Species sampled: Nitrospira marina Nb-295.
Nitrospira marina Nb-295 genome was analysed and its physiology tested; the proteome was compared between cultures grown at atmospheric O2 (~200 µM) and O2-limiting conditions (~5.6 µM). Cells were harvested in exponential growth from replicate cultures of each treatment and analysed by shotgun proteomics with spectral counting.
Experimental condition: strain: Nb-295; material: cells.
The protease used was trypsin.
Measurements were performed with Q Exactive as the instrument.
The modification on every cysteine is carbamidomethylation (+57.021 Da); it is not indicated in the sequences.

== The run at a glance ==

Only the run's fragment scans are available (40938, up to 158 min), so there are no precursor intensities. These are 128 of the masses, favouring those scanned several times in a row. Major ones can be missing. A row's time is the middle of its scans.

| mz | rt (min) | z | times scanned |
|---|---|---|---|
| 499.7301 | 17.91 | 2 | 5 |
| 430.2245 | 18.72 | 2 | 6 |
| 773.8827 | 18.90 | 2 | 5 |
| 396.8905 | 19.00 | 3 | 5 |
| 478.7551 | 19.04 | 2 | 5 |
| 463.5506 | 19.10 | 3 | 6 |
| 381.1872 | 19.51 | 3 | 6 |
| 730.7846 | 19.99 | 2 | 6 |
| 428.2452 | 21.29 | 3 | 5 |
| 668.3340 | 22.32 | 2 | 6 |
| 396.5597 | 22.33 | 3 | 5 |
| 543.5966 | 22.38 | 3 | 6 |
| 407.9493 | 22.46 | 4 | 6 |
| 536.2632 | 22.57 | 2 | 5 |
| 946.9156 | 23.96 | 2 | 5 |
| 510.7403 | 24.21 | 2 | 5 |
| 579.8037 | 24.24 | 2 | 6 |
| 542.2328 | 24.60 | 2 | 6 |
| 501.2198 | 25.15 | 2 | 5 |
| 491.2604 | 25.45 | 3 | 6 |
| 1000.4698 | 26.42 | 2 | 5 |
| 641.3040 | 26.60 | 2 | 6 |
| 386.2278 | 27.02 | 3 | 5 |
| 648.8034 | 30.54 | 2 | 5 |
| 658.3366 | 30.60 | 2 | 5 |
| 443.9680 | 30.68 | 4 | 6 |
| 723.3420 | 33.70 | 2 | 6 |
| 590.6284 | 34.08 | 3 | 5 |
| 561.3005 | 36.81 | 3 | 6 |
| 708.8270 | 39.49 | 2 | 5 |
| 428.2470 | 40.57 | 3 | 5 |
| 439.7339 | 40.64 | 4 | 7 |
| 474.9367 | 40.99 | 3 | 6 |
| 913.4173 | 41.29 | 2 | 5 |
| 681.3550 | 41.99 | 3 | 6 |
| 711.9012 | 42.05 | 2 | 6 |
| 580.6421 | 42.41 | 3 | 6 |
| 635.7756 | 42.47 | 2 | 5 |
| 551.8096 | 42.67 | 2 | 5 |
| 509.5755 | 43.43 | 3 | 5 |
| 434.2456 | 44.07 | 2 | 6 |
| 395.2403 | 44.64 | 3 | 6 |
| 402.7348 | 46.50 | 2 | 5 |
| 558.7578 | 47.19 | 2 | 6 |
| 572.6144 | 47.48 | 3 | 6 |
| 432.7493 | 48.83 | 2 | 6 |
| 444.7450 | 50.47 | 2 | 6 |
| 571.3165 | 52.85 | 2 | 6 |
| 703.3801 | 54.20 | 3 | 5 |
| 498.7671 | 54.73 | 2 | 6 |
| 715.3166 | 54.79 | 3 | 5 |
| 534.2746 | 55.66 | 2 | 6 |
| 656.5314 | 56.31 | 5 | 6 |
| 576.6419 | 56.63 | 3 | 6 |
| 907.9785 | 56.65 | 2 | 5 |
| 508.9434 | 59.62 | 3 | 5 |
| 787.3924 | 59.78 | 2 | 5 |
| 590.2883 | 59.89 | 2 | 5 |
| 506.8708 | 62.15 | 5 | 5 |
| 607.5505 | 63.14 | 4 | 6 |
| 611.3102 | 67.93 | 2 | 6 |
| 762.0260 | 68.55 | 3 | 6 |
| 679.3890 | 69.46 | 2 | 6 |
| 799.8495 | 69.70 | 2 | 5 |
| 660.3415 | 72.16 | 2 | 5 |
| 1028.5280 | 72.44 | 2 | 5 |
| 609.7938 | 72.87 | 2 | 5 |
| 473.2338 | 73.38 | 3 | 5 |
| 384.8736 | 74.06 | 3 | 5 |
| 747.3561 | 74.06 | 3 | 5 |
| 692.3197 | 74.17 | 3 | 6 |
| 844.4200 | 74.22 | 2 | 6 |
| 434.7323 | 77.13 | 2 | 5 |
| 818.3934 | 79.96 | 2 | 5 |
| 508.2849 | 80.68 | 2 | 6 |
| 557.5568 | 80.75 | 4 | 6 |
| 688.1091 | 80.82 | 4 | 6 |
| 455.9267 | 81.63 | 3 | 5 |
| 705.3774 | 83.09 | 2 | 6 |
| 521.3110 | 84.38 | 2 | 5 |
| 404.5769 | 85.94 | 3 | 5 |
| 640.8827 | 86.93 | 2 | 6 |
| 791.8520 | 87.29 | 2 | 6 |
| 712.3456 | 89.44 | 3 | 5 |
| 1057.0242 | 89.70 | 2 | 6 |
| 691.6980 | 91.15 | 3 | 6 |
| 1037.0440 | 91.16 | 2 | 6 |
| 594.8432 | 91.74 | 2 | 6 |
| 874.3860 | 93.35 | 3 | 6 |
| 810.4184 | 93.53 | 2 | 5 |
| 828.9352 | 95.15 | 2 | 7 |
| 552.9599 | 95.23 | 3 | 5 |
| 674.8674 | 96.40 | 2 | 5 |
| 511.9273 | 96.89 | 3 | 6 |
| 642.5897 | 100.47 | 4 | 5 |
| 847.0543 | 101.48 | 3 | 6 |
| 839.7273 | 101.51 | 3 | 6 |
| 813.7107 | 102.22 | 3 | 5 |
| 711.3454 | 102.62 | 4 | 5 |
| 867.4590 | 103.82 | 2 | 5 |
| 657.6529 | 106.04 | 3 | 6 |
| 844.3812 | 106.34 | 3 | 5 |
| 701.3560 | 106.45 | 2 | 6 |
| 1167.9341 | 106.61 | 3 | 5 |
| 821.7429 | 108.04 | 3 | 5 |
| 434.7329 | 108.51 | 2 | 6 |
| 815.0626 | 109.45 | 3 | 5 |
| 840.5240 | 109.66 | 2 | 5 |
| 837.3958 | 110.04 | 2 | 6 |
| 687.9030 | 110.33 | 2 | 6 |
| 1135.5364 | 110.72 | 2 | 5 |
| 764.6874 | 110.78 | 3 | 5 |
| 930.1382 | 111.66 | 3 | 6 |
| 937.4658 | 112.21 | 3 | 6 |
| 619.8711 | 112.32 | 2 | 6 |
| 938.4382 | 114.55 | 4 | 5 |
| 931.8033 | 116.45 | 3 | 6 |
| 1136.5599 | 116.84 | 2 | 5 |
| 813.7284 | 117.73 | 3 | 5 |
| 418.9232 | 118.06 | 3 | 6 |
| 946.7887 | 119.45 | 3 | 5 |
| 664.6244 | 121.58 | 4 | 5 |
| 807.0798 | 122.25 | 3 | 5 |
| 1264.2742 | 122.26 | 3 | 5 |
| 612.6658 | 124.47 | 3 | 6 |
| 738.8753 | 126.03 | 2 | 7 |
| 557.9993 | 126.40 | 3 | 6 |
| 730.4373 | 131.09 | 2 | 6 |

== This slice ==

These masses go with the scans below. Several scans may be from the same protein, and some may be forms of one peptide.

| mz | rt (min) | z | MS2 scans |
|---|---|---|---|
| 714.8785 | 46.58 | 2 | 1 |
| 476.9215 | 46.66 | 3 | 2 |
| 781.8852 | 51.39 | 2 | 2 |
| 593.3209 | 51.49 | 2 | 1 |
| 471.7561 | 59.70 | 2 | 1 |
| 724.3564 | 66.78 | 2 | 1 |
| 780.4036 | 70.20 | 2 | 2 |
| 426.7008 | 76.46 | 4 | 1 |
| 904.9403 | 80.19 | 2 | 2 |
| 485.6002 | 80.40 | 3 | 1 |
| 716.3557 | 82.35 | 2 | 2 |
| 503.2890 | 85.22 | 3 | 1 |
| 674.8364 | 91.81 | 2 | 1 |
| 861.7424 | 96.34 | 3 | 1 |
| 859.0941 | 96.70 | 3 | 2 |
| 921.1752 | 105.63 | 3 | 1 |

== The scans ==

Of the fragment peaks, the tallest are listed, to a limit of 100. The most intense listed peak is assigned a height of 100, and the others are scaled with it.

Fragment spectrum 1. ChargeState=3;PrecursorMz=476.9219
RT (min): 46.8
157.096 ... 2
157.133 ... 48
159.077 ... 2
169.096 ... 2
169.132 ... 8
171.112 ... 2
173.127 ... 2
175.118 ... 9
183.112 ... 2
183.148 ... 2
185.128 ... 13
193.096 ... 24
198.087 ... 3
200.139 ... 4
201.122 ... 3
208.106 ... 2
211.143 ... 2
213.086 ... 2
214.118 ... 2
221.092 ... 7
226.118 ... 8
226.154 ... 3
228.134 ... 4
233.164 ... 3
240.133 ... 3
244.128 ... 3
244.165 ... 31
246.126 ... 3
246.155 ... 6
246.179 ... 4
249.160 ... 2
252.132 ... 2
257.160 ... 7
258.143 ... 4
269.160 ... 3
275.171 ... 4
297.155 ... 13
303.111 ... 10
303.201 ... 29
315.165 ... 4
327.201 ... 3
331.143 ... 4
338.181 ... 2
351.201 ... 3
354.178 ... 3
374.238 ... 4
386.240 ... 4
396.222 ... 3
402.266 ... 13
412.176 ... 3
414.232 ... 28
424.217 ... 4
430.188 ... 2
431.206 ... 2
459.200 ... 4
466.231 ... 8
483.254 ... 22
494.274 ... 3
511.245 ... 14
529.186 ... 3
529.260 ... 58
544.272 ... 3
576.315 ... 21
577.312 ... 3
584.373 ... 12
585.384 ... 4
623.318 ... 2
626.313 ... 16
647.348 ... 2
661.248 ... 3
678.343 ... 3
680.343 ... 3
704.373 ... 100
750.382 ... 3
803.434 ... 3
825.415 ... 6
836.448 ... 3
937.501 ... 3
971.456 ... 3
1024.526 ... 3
Best hit: DKAVDPVGACVGIK 0.99
Peak annotations: 157.096 [internal-VG] | 171.112 [internal-AV] | 200.139 [internal-KA] | 213.086 [internal-DP] | 226.118 [b2-H2O] | 228.134 [internal-VGA] | 244.128 [b2] | 297.155 [b3-H2O] | 315.165 [b3] | 331.143 [internal-ACV] | 386.240 [a4] | 396.222 [b4-H2O] | 414.232 [b4] | 511.245 [b5-H2O] | 529.260 [b5] | 576.315 [y5] | 626.313 [b6] | 647.348 [y6] | 704.373 [y7] | 803.434 [y8]

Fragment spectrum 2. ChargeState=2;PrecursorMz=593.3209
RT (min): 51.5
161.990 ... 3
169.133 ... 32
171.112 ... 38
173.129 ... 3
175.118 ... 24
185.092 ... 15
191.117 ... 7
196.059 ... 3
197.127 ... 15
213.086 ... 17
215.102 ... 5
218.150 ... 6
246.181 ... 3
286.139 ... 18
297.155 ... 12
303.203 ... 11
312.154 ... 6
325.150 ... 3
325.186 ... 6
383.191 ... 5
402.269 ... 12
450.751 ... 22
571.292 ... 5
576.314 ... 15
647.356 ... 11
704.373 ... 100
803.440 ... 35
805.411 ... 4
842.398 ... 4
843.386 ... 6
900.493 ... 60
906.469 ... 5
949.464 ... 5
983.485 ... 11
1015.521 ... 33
Compared with scan 1, the neutral mass is about 243.12 Da lighter. The peaks in common include scan 1's y5, y6, y7 and y8. Moved by the same mass: that scan's b4 to 171.112 (b2 here), b5 to 286.139 (b3 here), b6 to 383.191 (b4 here).
Best hit: AVDPVGACVGIK 0.95
Peak annotations: 169.133 [internal-PV-CO] | 171.112 [b2] | 185.092 [internal-DP-CO] | 197.127 [internal-PV] | 213.086 [internal-DP] | 215.102 [internal-VD] | 286.139 [b3] | 312.154 [internal-VDP] | 325.186 [internal-PVGA] | 383.191 [b4] | 450.751 [y9 2+] | 576.314 [y5] | 647.356 [y6] | 704.373 [y7] | 803.440 [y8] | 900.493 [y9] | 1015.521 [y10]

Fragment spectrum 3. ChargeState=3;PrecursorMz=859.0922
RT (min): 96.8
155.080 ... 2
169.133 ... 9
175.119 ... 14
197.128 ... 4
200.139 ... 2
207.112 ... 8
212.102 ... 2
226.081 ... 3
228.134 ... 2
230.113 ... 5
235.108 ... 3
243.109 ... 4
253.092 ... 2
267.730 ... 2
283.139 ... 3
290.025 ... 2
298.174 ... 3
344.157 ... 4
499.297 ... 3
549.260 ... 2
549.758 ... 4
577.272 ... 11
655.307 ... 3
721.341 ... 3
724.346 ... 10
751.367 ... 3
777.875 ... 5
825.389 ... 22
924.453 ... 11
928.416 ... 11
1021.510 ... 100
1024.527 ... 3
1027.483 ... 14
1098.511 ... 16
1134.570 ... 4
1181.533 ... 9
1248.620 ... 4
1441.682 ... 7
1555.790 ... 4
Best hit: no peptide assigned

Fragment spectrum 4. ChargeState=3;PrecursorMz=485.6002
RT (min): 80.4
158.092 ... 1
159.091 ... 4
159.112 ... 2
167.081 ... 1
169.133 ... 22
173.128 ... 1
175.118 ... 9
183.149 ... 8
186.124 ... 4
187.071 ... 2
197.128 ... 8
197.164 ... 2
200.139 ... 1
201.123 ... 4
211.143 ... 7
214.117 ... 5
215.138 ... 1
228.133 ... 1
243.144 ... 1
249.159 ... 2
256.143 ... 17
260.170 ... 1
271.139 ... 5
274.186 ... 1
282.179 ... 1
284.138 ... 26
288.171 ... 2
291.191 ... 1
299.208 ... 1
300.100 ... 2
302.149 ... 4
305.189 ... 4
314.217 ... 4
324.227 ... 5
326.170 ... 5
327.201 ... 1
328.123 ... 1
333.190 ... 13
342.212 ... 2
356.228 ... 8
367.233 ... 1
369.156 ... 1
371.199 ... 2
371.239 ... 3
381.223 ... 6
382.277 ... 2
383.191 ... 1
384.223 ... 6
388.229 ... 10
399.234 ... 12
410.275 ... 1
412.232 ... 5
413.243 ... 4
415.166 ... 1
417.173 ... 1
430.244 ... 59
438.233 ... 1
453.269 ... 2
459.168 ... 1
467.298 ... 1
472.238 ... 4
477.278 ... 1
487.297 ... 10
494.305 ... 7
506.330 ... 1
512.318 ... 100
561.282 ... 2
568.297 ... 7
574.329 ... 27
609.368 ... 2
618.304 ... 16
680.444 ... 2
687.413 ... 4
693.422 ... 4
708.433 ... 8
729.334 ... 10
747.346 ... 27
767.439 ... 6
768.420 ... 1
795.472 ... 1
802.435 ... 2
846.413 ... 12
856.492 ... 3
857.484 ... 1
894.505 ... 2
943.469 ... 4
Best hit: KGGVGLPVEGMPWK 0.99
Peak annotations: 159.091 [imm W] | 169.133 [internal-PV-CO] | 183.149 [internal-LP-CO] | 186.124 [b2] | 187.071 [internal-EG] | 197.128 [internal-PV] | 211.143 [internal-LP] | 214.117 [internal-GGV] | 243.144 [b3] | 256.143 [internal-PW-CO] | 271.139 [internal-GGVG] | 284.138 [internal-PW] | 305.189 [b7 2+] | 314.217 [a4] | 326.170 [internal-PVE] | 327.201 [internal-GVGL] | 333.190 [y2] | 342.212 [b4] | 367.233 [internal-VGLP] | 371.239 [a5] | 381.223 [b5-H2O] | 383.191 [internal-PVEG] | 399.234 [b5] | 412.232 [y3-H2O] | 415.166 [internal-EGMP] | 430.244 [y3] | 472.238 [y8 2+] | 494.305 [b6-H2O] | 512.318 [b6] | 561.282 [y4] | 609.368 [b7] | 618.304 [y5] | 680.444 [a8] | 708.433 [b8] | 729.334 [y6-H2O] | 747.346 [y6] | 846.413 [y7] | 894.505 [b10] | 943.469 [y8]

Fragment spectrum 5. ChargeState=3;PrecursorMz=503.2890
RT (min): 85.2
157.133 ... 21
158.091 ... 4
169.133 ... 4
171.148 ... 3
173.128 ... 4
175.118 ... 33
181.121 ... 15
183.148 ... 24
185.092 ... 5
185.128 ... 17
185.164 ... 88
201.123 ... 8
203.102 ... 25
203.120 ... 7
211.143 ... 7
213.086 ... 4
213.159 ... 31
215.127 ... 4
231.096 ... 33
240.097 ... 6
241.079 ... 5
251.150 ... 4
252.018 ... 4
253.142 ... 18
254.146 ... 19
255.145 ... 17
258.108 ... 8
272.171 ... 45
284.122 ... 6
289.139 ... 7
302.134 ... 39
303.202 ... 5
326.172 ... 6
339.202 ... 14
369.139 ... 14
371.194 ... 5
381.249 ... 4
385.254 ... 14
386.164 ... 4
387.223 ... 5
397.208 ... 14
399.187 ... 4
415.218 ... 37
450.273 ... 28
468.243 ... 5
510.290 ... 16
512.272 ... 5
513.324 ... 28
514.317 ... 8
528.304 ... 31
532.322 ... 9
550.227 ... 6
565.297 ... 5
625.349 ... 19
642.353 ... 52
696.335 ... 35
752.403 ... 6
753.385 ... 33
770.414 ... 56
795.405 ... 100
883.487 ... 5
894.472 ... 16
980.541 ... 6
Best hit: TEAILPIQEQIPR 0.99
Peak annotations: 157.133 [internal-AI-CO] | 158.091 [y1-NH3] | 175.118 [y1] | 183.148 [internal-LP-CO] | 185.128 [internal-AI] | 203.102 [a2] | 211.143 [internal-LP] | 213.086 [b2-H2O] | 231.096 [b2] | 240.097 [internal-QE-H2O] | 255.145 [y2-NH3] | 258.108 [internal-QE] | 272.171 [y2] | 284.122 [b3-H2O] | 302.134 [b3] | 339.202 [internal-PIQ] | 371.194 [internal-IQE] | 385.254 [y3] | 386.164 [internal-QEQ] | 387.223 [a4] | 397.208 [b4-H2O] | 415.218 [b4] | 468.243 [internal-PIQE] | 510.290 [b5-H2O] | 528.304 [b5] | 625.349 [b6] | 642.353 [y5] | 752.403 [y6-H2O] | 753.385 [y6-NH3] | 770.414 [y6] | 883.487 [y7] | 980.541 [y8]

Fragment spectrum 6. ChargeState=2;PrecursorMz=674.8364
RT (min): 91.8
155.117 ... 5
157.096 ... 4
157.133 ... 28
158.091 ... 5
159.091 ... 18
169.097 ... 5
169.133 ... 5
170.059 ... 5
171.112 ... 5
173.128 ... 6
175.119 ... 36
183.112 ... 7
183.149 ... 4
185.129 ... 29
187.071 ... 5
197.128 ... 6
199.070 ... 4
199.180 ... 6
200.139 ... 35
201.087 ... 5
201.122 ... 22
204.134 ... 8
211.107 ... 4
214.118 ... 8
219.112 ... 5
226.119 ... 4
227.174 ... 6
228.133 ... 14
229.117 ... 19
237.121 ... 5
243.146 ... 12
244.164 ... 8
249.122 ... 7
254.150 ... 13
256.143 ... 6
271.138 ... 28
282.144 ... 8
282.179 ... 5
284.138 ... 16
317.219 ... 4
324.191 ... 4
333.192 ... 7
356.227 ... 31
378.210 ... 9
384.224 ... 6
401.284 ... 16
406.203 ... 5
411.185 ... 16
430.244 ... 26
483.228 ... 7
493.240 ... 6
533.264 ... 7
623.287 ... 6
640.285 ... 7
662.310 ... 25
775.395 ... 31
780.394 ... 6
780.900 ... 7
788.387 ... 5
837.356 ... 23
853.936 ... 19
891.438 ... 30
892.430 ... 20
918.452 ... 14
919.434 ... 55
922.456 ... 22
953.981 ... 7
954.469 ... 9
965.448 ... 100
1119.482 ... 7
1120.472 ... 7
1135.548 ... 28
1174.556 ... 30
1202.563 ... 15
Relative to scan 4, the neutral mass is about 106.12 Da lighter. The peaks in common include scan 4's y2 and y3. Moved by the same mass: that scan's b10 to 788.387 (b9 here).
Best hit: GGVGLPVEGMPWK, carrying a sodium ion in place of a proton (+21.982 Da) at an undetermined site 0.90
Peak annotations: 159.091 [imm W] | 214.118 [b3] | 243.146 [a4] | 271.138 [b4] | 333.192 [y2] | 356.227 [a5] | 384.224 [b5] | 430.244 [y3] | 483.228 [y8 2+] | 788.387 [b9] | 891.438 [a10] | 919.434 [b10] | 965.448 [y8] | 1135.548 [y10] | 1202.563 [b12]

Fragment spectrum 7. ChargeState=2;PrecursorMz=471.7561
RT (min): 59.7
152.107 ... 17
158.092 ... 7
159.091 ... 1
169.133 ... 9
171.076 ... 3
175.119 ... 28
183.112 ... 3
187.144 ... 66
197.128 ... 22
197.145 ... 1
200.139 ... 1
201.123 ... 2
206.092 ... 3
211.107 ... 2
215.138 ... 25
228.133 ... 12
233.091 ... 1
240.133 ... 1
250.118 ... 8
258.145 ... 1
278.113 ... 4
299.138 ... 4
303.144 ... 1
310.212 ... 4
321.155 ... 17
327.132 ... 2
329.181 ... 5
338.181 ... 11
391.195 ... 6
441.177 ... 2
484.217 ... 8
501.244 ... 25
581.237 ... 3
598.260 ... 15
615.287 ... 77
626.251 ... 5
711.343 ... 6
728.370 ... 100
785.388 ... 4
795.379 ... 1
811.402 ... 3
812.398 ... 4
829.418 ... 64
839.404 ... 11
Best hit: LTLNYYR 0.99
Peak annotations: 158.092 [y1-NH3] | 175.119 [y1] | 187.144 [a2] | 197.128 [b2-H2O] | 200.139 [internal-LN-CO] | 215.138 [b2] | 228.133 [internal-LN] | 250.118 [internal-NY-CO] | 278.113 [internal-NY] | 299.138 [internal-YY-CO] | 310.212 [b3-H2O] | 321.155 [y2-NH3] | 327.132 [internal-YY] | 329.181 [internal-TLN] | 338.181 [y2] | 391.195 [internal-LNY] | 441.177 [internal-NYY] | 484.217 [y3-NH3] | 501.244 [y3] | 598.260 [y4-NH3] | 615.287 [y4] | 711.343 [y5-NH3] | 728.370 [y5] | 811.402 [y6-H2O] | 812.398 [y6-NH3] | 829.418 [y6]

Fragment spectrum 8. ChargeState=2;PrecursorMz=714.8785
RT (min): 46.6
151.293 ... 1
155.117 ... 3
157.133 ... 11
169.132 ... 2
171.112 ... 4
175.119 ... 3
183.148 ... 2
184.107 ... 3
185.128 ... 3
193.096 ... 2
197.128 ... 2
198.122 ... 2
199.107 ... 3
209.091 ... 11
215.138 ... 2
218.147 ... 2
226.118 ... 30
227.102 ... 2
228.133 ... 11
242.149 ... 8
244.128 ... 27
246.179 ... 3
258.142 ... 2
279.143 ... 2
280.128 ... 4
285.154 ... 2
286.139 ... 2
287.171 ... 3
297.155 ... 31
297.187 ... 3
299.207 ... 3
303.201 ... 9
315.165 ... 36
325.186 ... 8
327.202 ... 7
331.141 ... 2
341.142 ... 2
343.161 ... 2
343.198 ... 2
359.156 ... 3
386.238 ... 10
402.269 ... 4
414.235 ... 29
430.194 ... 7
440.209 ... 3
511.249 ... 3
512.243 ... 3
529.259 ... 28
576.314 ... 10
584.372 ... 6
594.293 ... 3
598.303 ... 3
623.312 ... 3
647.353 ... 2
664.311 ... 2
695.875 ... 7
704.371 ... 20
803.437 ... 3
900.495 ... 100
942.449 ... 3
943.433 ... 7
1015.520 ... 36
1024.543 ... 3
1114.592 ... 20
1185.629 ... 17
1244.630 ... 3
The same neutral mass as scan 1, at another charge and at about the same time. Shared peaks include that scan's b2, b3, b4, b5, y5, y6, y7 and y8.
Best hit: DKAVDPVGACVGIK 0.99
Peak annotations: 169.132 [internal-PV-CO] | 171.112 [internal-AV] | 197.128 [internal-PV] | 226.118 [b2-H2O] | 227.102 [b2-NH3] | 228.133 [internal-VGA] | 244.128 [b2] | 286.139 [internal-AVD] | 287.171 [a3] | 297.155 [b3-H2O] | 299.207 [y3-H2O] | 315.165 [b3] | 325.186 [internal-PVGA] | 331.141 [internal-ACV] | 386.238 [a4] | 414.235 [b4] | 511.249 [b5-H2O] | 529.259 [b5] | 576.314 [y5] | 647.353 [y6] | 704.371 [y7] | 803.437 [y8] | 900.495 [y9] | 1015.520 [y10] | 1114.592 [y11] | 1185.629 [y12]

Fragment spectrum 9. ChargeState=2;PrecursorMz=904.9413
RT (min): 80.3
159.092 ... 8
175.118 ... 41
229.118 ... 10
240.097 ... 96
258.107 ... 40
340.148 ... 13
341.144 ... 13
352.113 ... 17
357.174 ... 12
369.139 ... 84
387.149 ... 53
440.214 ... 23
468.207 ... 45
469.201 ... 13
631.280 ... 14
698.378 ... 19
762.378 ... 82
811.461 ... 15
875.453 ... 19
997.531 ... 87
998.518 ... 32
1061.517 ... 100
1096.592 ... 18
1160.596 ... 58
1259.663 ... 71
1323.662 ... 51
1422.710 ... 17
Best hit: EQEVYVGELPLM(ox)TER 0.99
Peak annotations: 175.118 [y1] | 229.118 [internal-EV] | 240.097 [b2-H2O] | 258.107 [b2] | 357.174 [internal-QEV] | 369.139 [b3-H2O] | 387.149 [b3] | 468.207 [b4-H2O] | 469.201 [b4-NH3] | 631.280 [b5-H2O] | 698.378 [y6-CH4SO] | 762.378 [y6] | 811.461 [y7-CH4SO] | 875.453 [y7] | 997.531 [y9-CH4SO] | 1061.517 [y9] | 1096.592 [y10-CH4SO] | 1160.596 [y10] | 1259.663 [y11-CH4SO] | 1323.662 [y11] | 1422.710 [y12]

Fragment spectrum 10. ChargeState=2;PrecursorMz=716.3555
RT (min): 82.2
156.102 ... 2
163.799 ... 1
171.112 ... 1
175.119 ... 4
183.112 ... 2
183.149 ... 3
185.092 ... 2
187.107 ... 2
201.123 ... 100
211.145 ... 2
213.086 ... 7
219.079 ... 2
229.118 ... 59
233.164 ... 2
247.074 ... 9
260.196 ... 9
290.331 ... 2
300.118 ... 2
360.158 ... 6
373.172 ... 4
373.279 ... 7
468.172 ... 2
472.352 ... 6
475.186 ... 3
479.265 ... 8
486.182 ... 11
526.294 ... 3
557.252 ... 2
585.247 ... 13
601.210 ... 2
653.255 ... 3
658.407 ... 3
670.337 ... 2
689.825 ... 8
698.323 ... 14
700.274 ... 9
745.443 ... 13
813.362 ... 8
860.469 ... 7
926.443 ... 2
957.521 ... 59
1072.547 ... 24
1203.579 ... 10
Best hit: DLMDPDTGDVILK 0.99
Peak annotations: 185.092 [internal-DP-CO] | 201.123 [a2] | 213.086 [internal-DP] | 219.079 [internal-MD-CO] | 229.118 [b2] | 247.074 [internal-MD] | 260.196 [y2] | 360.158 [b3] | 373.172 [internal-TGDV] | 373.279 [y3] | 472.352 [y4] | 475.186 [b4] | 479.265 [y9 2+] | 486.182 [internal-PDTGD] | 585.247 [internal-PDTGDV] | 745.443 [y7] | 860.469 [y8] | 957.521 [y9] | 1072.547 [y10] | 1203.579 [y11]

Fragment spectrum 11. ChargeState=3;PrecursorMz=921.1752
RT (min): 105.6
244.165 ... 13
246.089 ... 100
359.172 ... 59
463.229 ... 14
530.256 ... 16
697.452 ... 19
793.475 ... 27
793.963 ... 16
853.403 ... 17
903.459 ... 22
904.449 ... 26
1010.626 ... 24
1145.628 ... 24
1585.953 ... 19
Best hit: no confident match

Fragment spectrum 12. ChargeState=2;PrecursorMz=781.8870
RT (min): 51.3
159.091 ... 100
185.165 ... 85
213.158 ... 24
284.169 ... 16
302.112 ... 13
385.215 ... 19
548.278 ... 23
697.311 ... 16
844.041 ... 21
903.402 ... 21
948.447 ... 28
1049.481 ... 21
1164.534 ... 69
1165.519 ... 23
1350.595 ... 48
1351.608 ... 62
Best hit: IVWDTSNQAYTHK 0.99
Peak annotations: 159.091 [imm W] | 185.165 [a2] | 213.158 [b2] | 284.169 [y2] | 302.112 [internal-WD] | 385.215 [y3] | 548.278 [y4] | 948.447 [y8] | 1049.481 [y9] | 1350.595 [y11] | 1351.608 [y11 iso1]

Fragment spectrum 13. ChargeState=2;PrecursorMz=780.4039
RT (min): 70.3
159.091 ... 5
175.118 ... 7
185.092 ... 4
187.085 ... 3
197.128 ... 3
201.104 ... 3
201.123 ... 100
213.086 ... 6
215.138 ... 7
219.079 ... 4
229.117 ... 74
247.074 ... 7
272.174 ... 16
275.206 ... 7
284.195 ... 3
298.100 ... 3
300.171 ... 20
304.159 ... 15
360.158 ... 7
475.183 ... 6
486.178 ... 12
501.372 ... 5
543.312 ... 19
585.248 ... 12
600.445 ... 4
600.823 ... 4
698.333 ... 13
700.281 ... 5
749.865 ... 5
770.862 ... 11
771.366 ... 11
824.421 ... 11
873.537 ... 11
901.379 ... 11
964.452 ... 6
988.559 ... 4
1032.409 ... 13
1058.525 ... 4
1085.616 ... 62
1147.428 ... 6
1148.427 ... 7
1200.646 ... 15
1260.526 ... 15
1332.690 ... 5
Relative to scan 10, this peptide measures about 128.10 Da heavier. Shared peaks include scan 10's b2, b3 and b4. Moved by the same mass: scan 10's y3 to 501.372 (y4 here), y4 to 600.445 (y5 here), y7 to 873.537 (y8 here), y8 to 988.559 (y9 here), y9 to 1085.616 (y10 here).
Best hit: DLMDPDTGDVILKK 0.99
Peak annotations: 185.092 [internal-DP-CO] | 201.123 [a2] | 213.086 [internal-DP] | 219.079 [internal-MD-CO] | 229.117 [b2] | 247.074 [internal-MD] | 275.206 [y2] | 360.158 [b3] | 475.183 [b4] | 486.178 [internal-PDTGD] | 501.372 [y4] | 543.312 [y10 2+] | 585.248 [internal-PDTGDV] | 600.445 [y5] | 600.823 [y11 2+] | 873.537 [y8] | 988.559 [y9] | 1085.616 [y10] | 1200.646 [y11]

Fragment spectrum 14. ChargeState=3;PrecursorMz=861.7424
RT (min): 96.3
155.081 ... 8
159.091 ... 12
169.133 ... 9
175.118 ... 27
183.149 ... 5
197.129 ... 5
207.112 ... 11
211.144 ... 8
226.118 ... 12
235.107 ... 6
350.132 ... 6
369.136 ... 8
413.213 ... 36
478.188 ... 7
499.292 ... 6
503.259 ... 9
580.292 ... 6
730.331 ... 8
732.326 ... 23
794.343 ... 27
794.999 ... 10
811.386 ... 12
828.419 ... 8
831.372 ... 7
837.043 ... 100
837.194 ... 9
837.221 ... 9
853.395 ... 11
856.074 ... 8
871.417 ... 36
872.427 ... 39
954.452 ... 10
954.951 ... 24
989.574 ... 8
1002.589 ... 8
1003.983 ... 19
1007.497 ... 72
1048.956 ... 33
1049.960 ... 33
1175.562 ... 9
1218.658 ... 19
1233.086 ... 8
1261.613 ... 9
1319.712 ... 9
Best hit: AYDQVVHDVATQNLPVTFCIDR with a sodium ion in place of a proton (+21.982 Da) (unlocalised) 0.40
Peak annotations: 175.118 [y1] | 207.112 [a2] | 235.107 [b2] | 350.132 [b3] | 478.188 [b4] | 732.326 [b13 2+] | 794.343 [y6-NH3] | 811.386 [y6] | 856.074 [precursor-NH3 3+] | 954.452 [y16 2+] | 1003.983 [y17 2+] | 1007.497 [y8]

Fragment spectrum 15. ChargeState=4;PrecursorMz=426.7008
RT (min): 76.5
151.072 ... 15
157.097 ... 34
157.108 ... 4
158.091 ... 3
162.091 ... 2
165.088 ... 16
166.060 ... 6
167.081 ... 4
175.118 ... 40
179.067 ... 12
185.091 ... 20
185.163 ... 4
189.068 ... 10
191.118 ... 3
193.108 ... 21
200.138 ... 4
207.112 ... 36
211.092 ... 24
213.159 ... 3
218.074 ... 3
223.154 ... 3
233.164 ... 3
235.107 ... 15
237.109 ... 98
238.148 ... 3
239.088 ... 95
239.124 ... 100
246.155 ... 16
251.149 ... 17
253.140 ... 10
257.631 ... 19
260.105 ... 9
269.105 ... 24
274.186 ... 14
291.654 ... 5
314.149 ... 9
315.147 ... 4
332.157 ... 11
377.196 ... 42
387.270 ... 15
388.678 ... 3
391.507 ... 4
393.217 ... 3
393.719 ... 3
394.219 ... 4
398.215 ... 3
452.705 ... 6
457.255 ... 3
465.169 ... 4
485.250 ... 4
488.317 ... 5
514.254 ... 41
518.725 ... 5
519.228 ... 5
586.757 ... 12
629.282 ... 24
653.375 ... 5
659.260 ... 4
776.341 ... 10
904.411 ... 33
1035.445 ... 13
Best hit: AP(ox)SFIHMGAFDHMAR 0.90; APSFIHM(ox)GAFDHMAR 0.10
Too few site-determining ions to place the modification firmly.
Peak annotations for the first candidate: 157.097 [a2] | 157.108 [y1-H2O] | 158.091 [y1-NH3] | 167.081 [b2-H2O] | 175.118 [y1] | 185.091 [b2] | 246.155 [y2] | 257.631 [y4 2+] | 260.105 [internal-MGA] | 315.147 [y5 2+] | 377.196 [y3] | 388.678 [y6 2+] | 391.507 [y10 3+] | 398.215 [internal-FIH] | 452.705 [y8 2+] | 485.250 [internal-SFIH] | 514.254 [y4] | 586.757 [y10 2+] | 629.282 [y5] | 776.341 [y6] | 904.411 [y8] | 1035.445 [y9]

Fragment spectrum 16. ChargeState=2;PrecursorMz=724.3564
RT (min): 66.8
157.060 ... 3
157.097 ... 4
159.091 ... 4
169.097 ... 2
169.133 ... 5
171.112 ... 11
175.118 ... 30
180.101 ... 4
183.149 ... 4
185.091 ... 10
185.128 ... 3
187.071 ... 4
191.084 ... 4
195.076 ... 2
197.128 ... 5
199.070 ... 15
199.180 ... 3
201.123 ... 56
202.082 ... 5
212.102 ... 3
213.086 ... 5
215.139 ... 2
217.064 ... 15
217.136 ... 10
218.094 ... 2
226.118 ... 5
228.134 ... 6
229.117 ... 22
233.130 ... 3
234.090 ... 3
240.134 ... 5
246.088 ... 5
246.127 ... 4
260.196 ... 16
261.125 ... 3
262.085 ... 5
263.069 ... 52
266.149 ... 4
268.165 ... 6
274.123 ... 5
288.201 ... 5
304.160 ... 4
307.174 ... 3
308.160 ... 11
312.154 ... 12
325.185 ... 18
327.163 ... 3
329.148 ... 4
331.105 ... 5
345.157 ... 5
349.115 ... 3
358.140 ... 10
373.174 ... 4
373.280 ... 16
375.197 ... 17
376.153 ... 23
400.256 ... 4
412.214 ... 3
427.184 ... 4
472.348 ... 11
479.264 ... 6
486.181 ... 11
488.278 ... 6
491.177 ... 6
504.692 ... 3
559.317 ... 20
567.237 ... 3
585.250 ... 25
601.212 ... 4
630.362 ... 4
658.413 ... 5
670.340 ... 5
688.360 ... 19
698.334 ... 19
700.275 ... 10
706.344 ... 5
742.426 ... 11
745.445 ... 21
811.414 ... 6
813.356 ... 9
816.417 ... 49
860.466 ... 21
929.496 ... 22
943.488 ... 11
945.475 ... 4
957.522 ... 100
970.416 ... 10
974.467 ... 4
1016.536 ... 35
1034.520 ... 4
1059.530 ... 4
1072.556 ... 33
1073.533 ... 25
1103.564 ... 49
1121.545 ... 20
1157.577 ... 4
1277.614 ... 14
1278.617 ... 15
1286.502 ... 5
Against scan 10, the neutral mass is about 16.00 Da heavier. Recurring here: scan 10's y2, y3, y4, y7, y8, y9, y9 2+ and y10. Shifted by that mass: that scan's b3 to 376.153, b4 to 491.177.
Best hit: DLM(ox)DPDTGDVILK 0.99
Peak annotations: 201.123 [a2] | 229.117 [b2] | 260.196 [y2] | 312.154 [b3-CH4SO] | 358.140 [b3-H2O] | 373.280 [y3] | 376.153 [b3] | 427.184 [b4-CH4SO] | 472.348 [y4] | 479.264 [y9 2+] | 486.181 [internal-PDTGD] | 491.177 [b4] | 585.250 [internal-PDTGDV] | 745.445 [y7] | 860.466 [y8] | 957.522 [y9] | 1072.556 [y10]

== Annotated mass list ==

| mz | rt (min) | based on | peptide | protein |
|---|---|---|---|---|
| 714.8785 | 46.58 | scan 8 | DKAVDPVGACVGIK | a variant or close relative of nusA |
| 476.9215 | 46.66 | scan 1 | DKAVDPVGACVGIK | a variant or close relative of nusA |
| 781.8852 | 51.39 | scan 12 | IVWDTSNQAYTHK | dxs |
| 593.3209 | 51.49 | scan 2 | AVDPVGACVGIK | nusA |
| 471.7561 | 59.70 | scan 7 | LTLNYYR | nuoC |
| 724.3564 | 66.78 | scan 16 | DLM(ox)DPDTGDVILK | rpoB |
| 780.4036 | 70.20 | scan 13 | DLMDPDTGDVILKK | rpoB |
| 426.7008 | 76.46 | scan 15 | AP(ox)SFIHMGAFDHMAR (site uncertain) | nuoC |
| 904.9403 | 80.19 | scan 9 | EQEVYVGELPLM(ox)TER | rpoB |
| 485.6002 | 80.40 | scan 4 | KGGVGLPVEGMPWK | Cytochrome c domain-containing protein (D8PBQ8) |
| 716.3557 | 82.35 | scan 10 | DLMDPDTGDVILK | rpoB |
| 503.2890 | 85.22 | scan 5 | TEAILPIQEQIPR | nusA |
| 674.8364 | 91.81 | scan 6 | GGVGLPVEGMPWK with a sodium ion in place of a proton (+21.982 Da) (unlocalised) | Cytochrome c domain-containing protein (D8PBQ8) |
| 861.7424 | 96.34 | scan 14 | AYDQVVHDVATQNLPVTFCIDR + a sodium ion in place of a proton (+21.982 Da) (site open) (only a guess) | dxs, if the peptide is right |
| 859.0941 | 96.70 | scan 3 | unassigned | - |
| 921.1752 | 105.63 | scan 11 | unassigned | - |

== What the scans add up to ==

- Scans 1, 2, 5 and 8: 3 peptides of Transcription termination/antitermination protein NusA (nusA, A0A0K2GIS2, Nitrospira moscoviensis) or of its close relatives.
- Scans 4 and 6: 2 peptides of Cytochrome c domain-containing protein (NIDE0903, D8PBQ8, Nitrospira defluvii). These scans cover residues 191-204 of its 241 residues.
- Scans 7 and 15: 2 peptides of NADH-quinone oxidoreductase subunit C/D 2 (nuoC, A0ABM8QJG4, Nitrospira defluvii). These scans cover residues 342-348 and 546-560 of its 583 residues.
- Scans 9, 10, 13 and 16: 3 peptides of DNA-directed RNA polymerase subunit beta (rpoB, A0A0K2GAJ6, Nitrospira moscoviensis). These scans cover residues 125-139 and 995-1008 of its 1318 residues.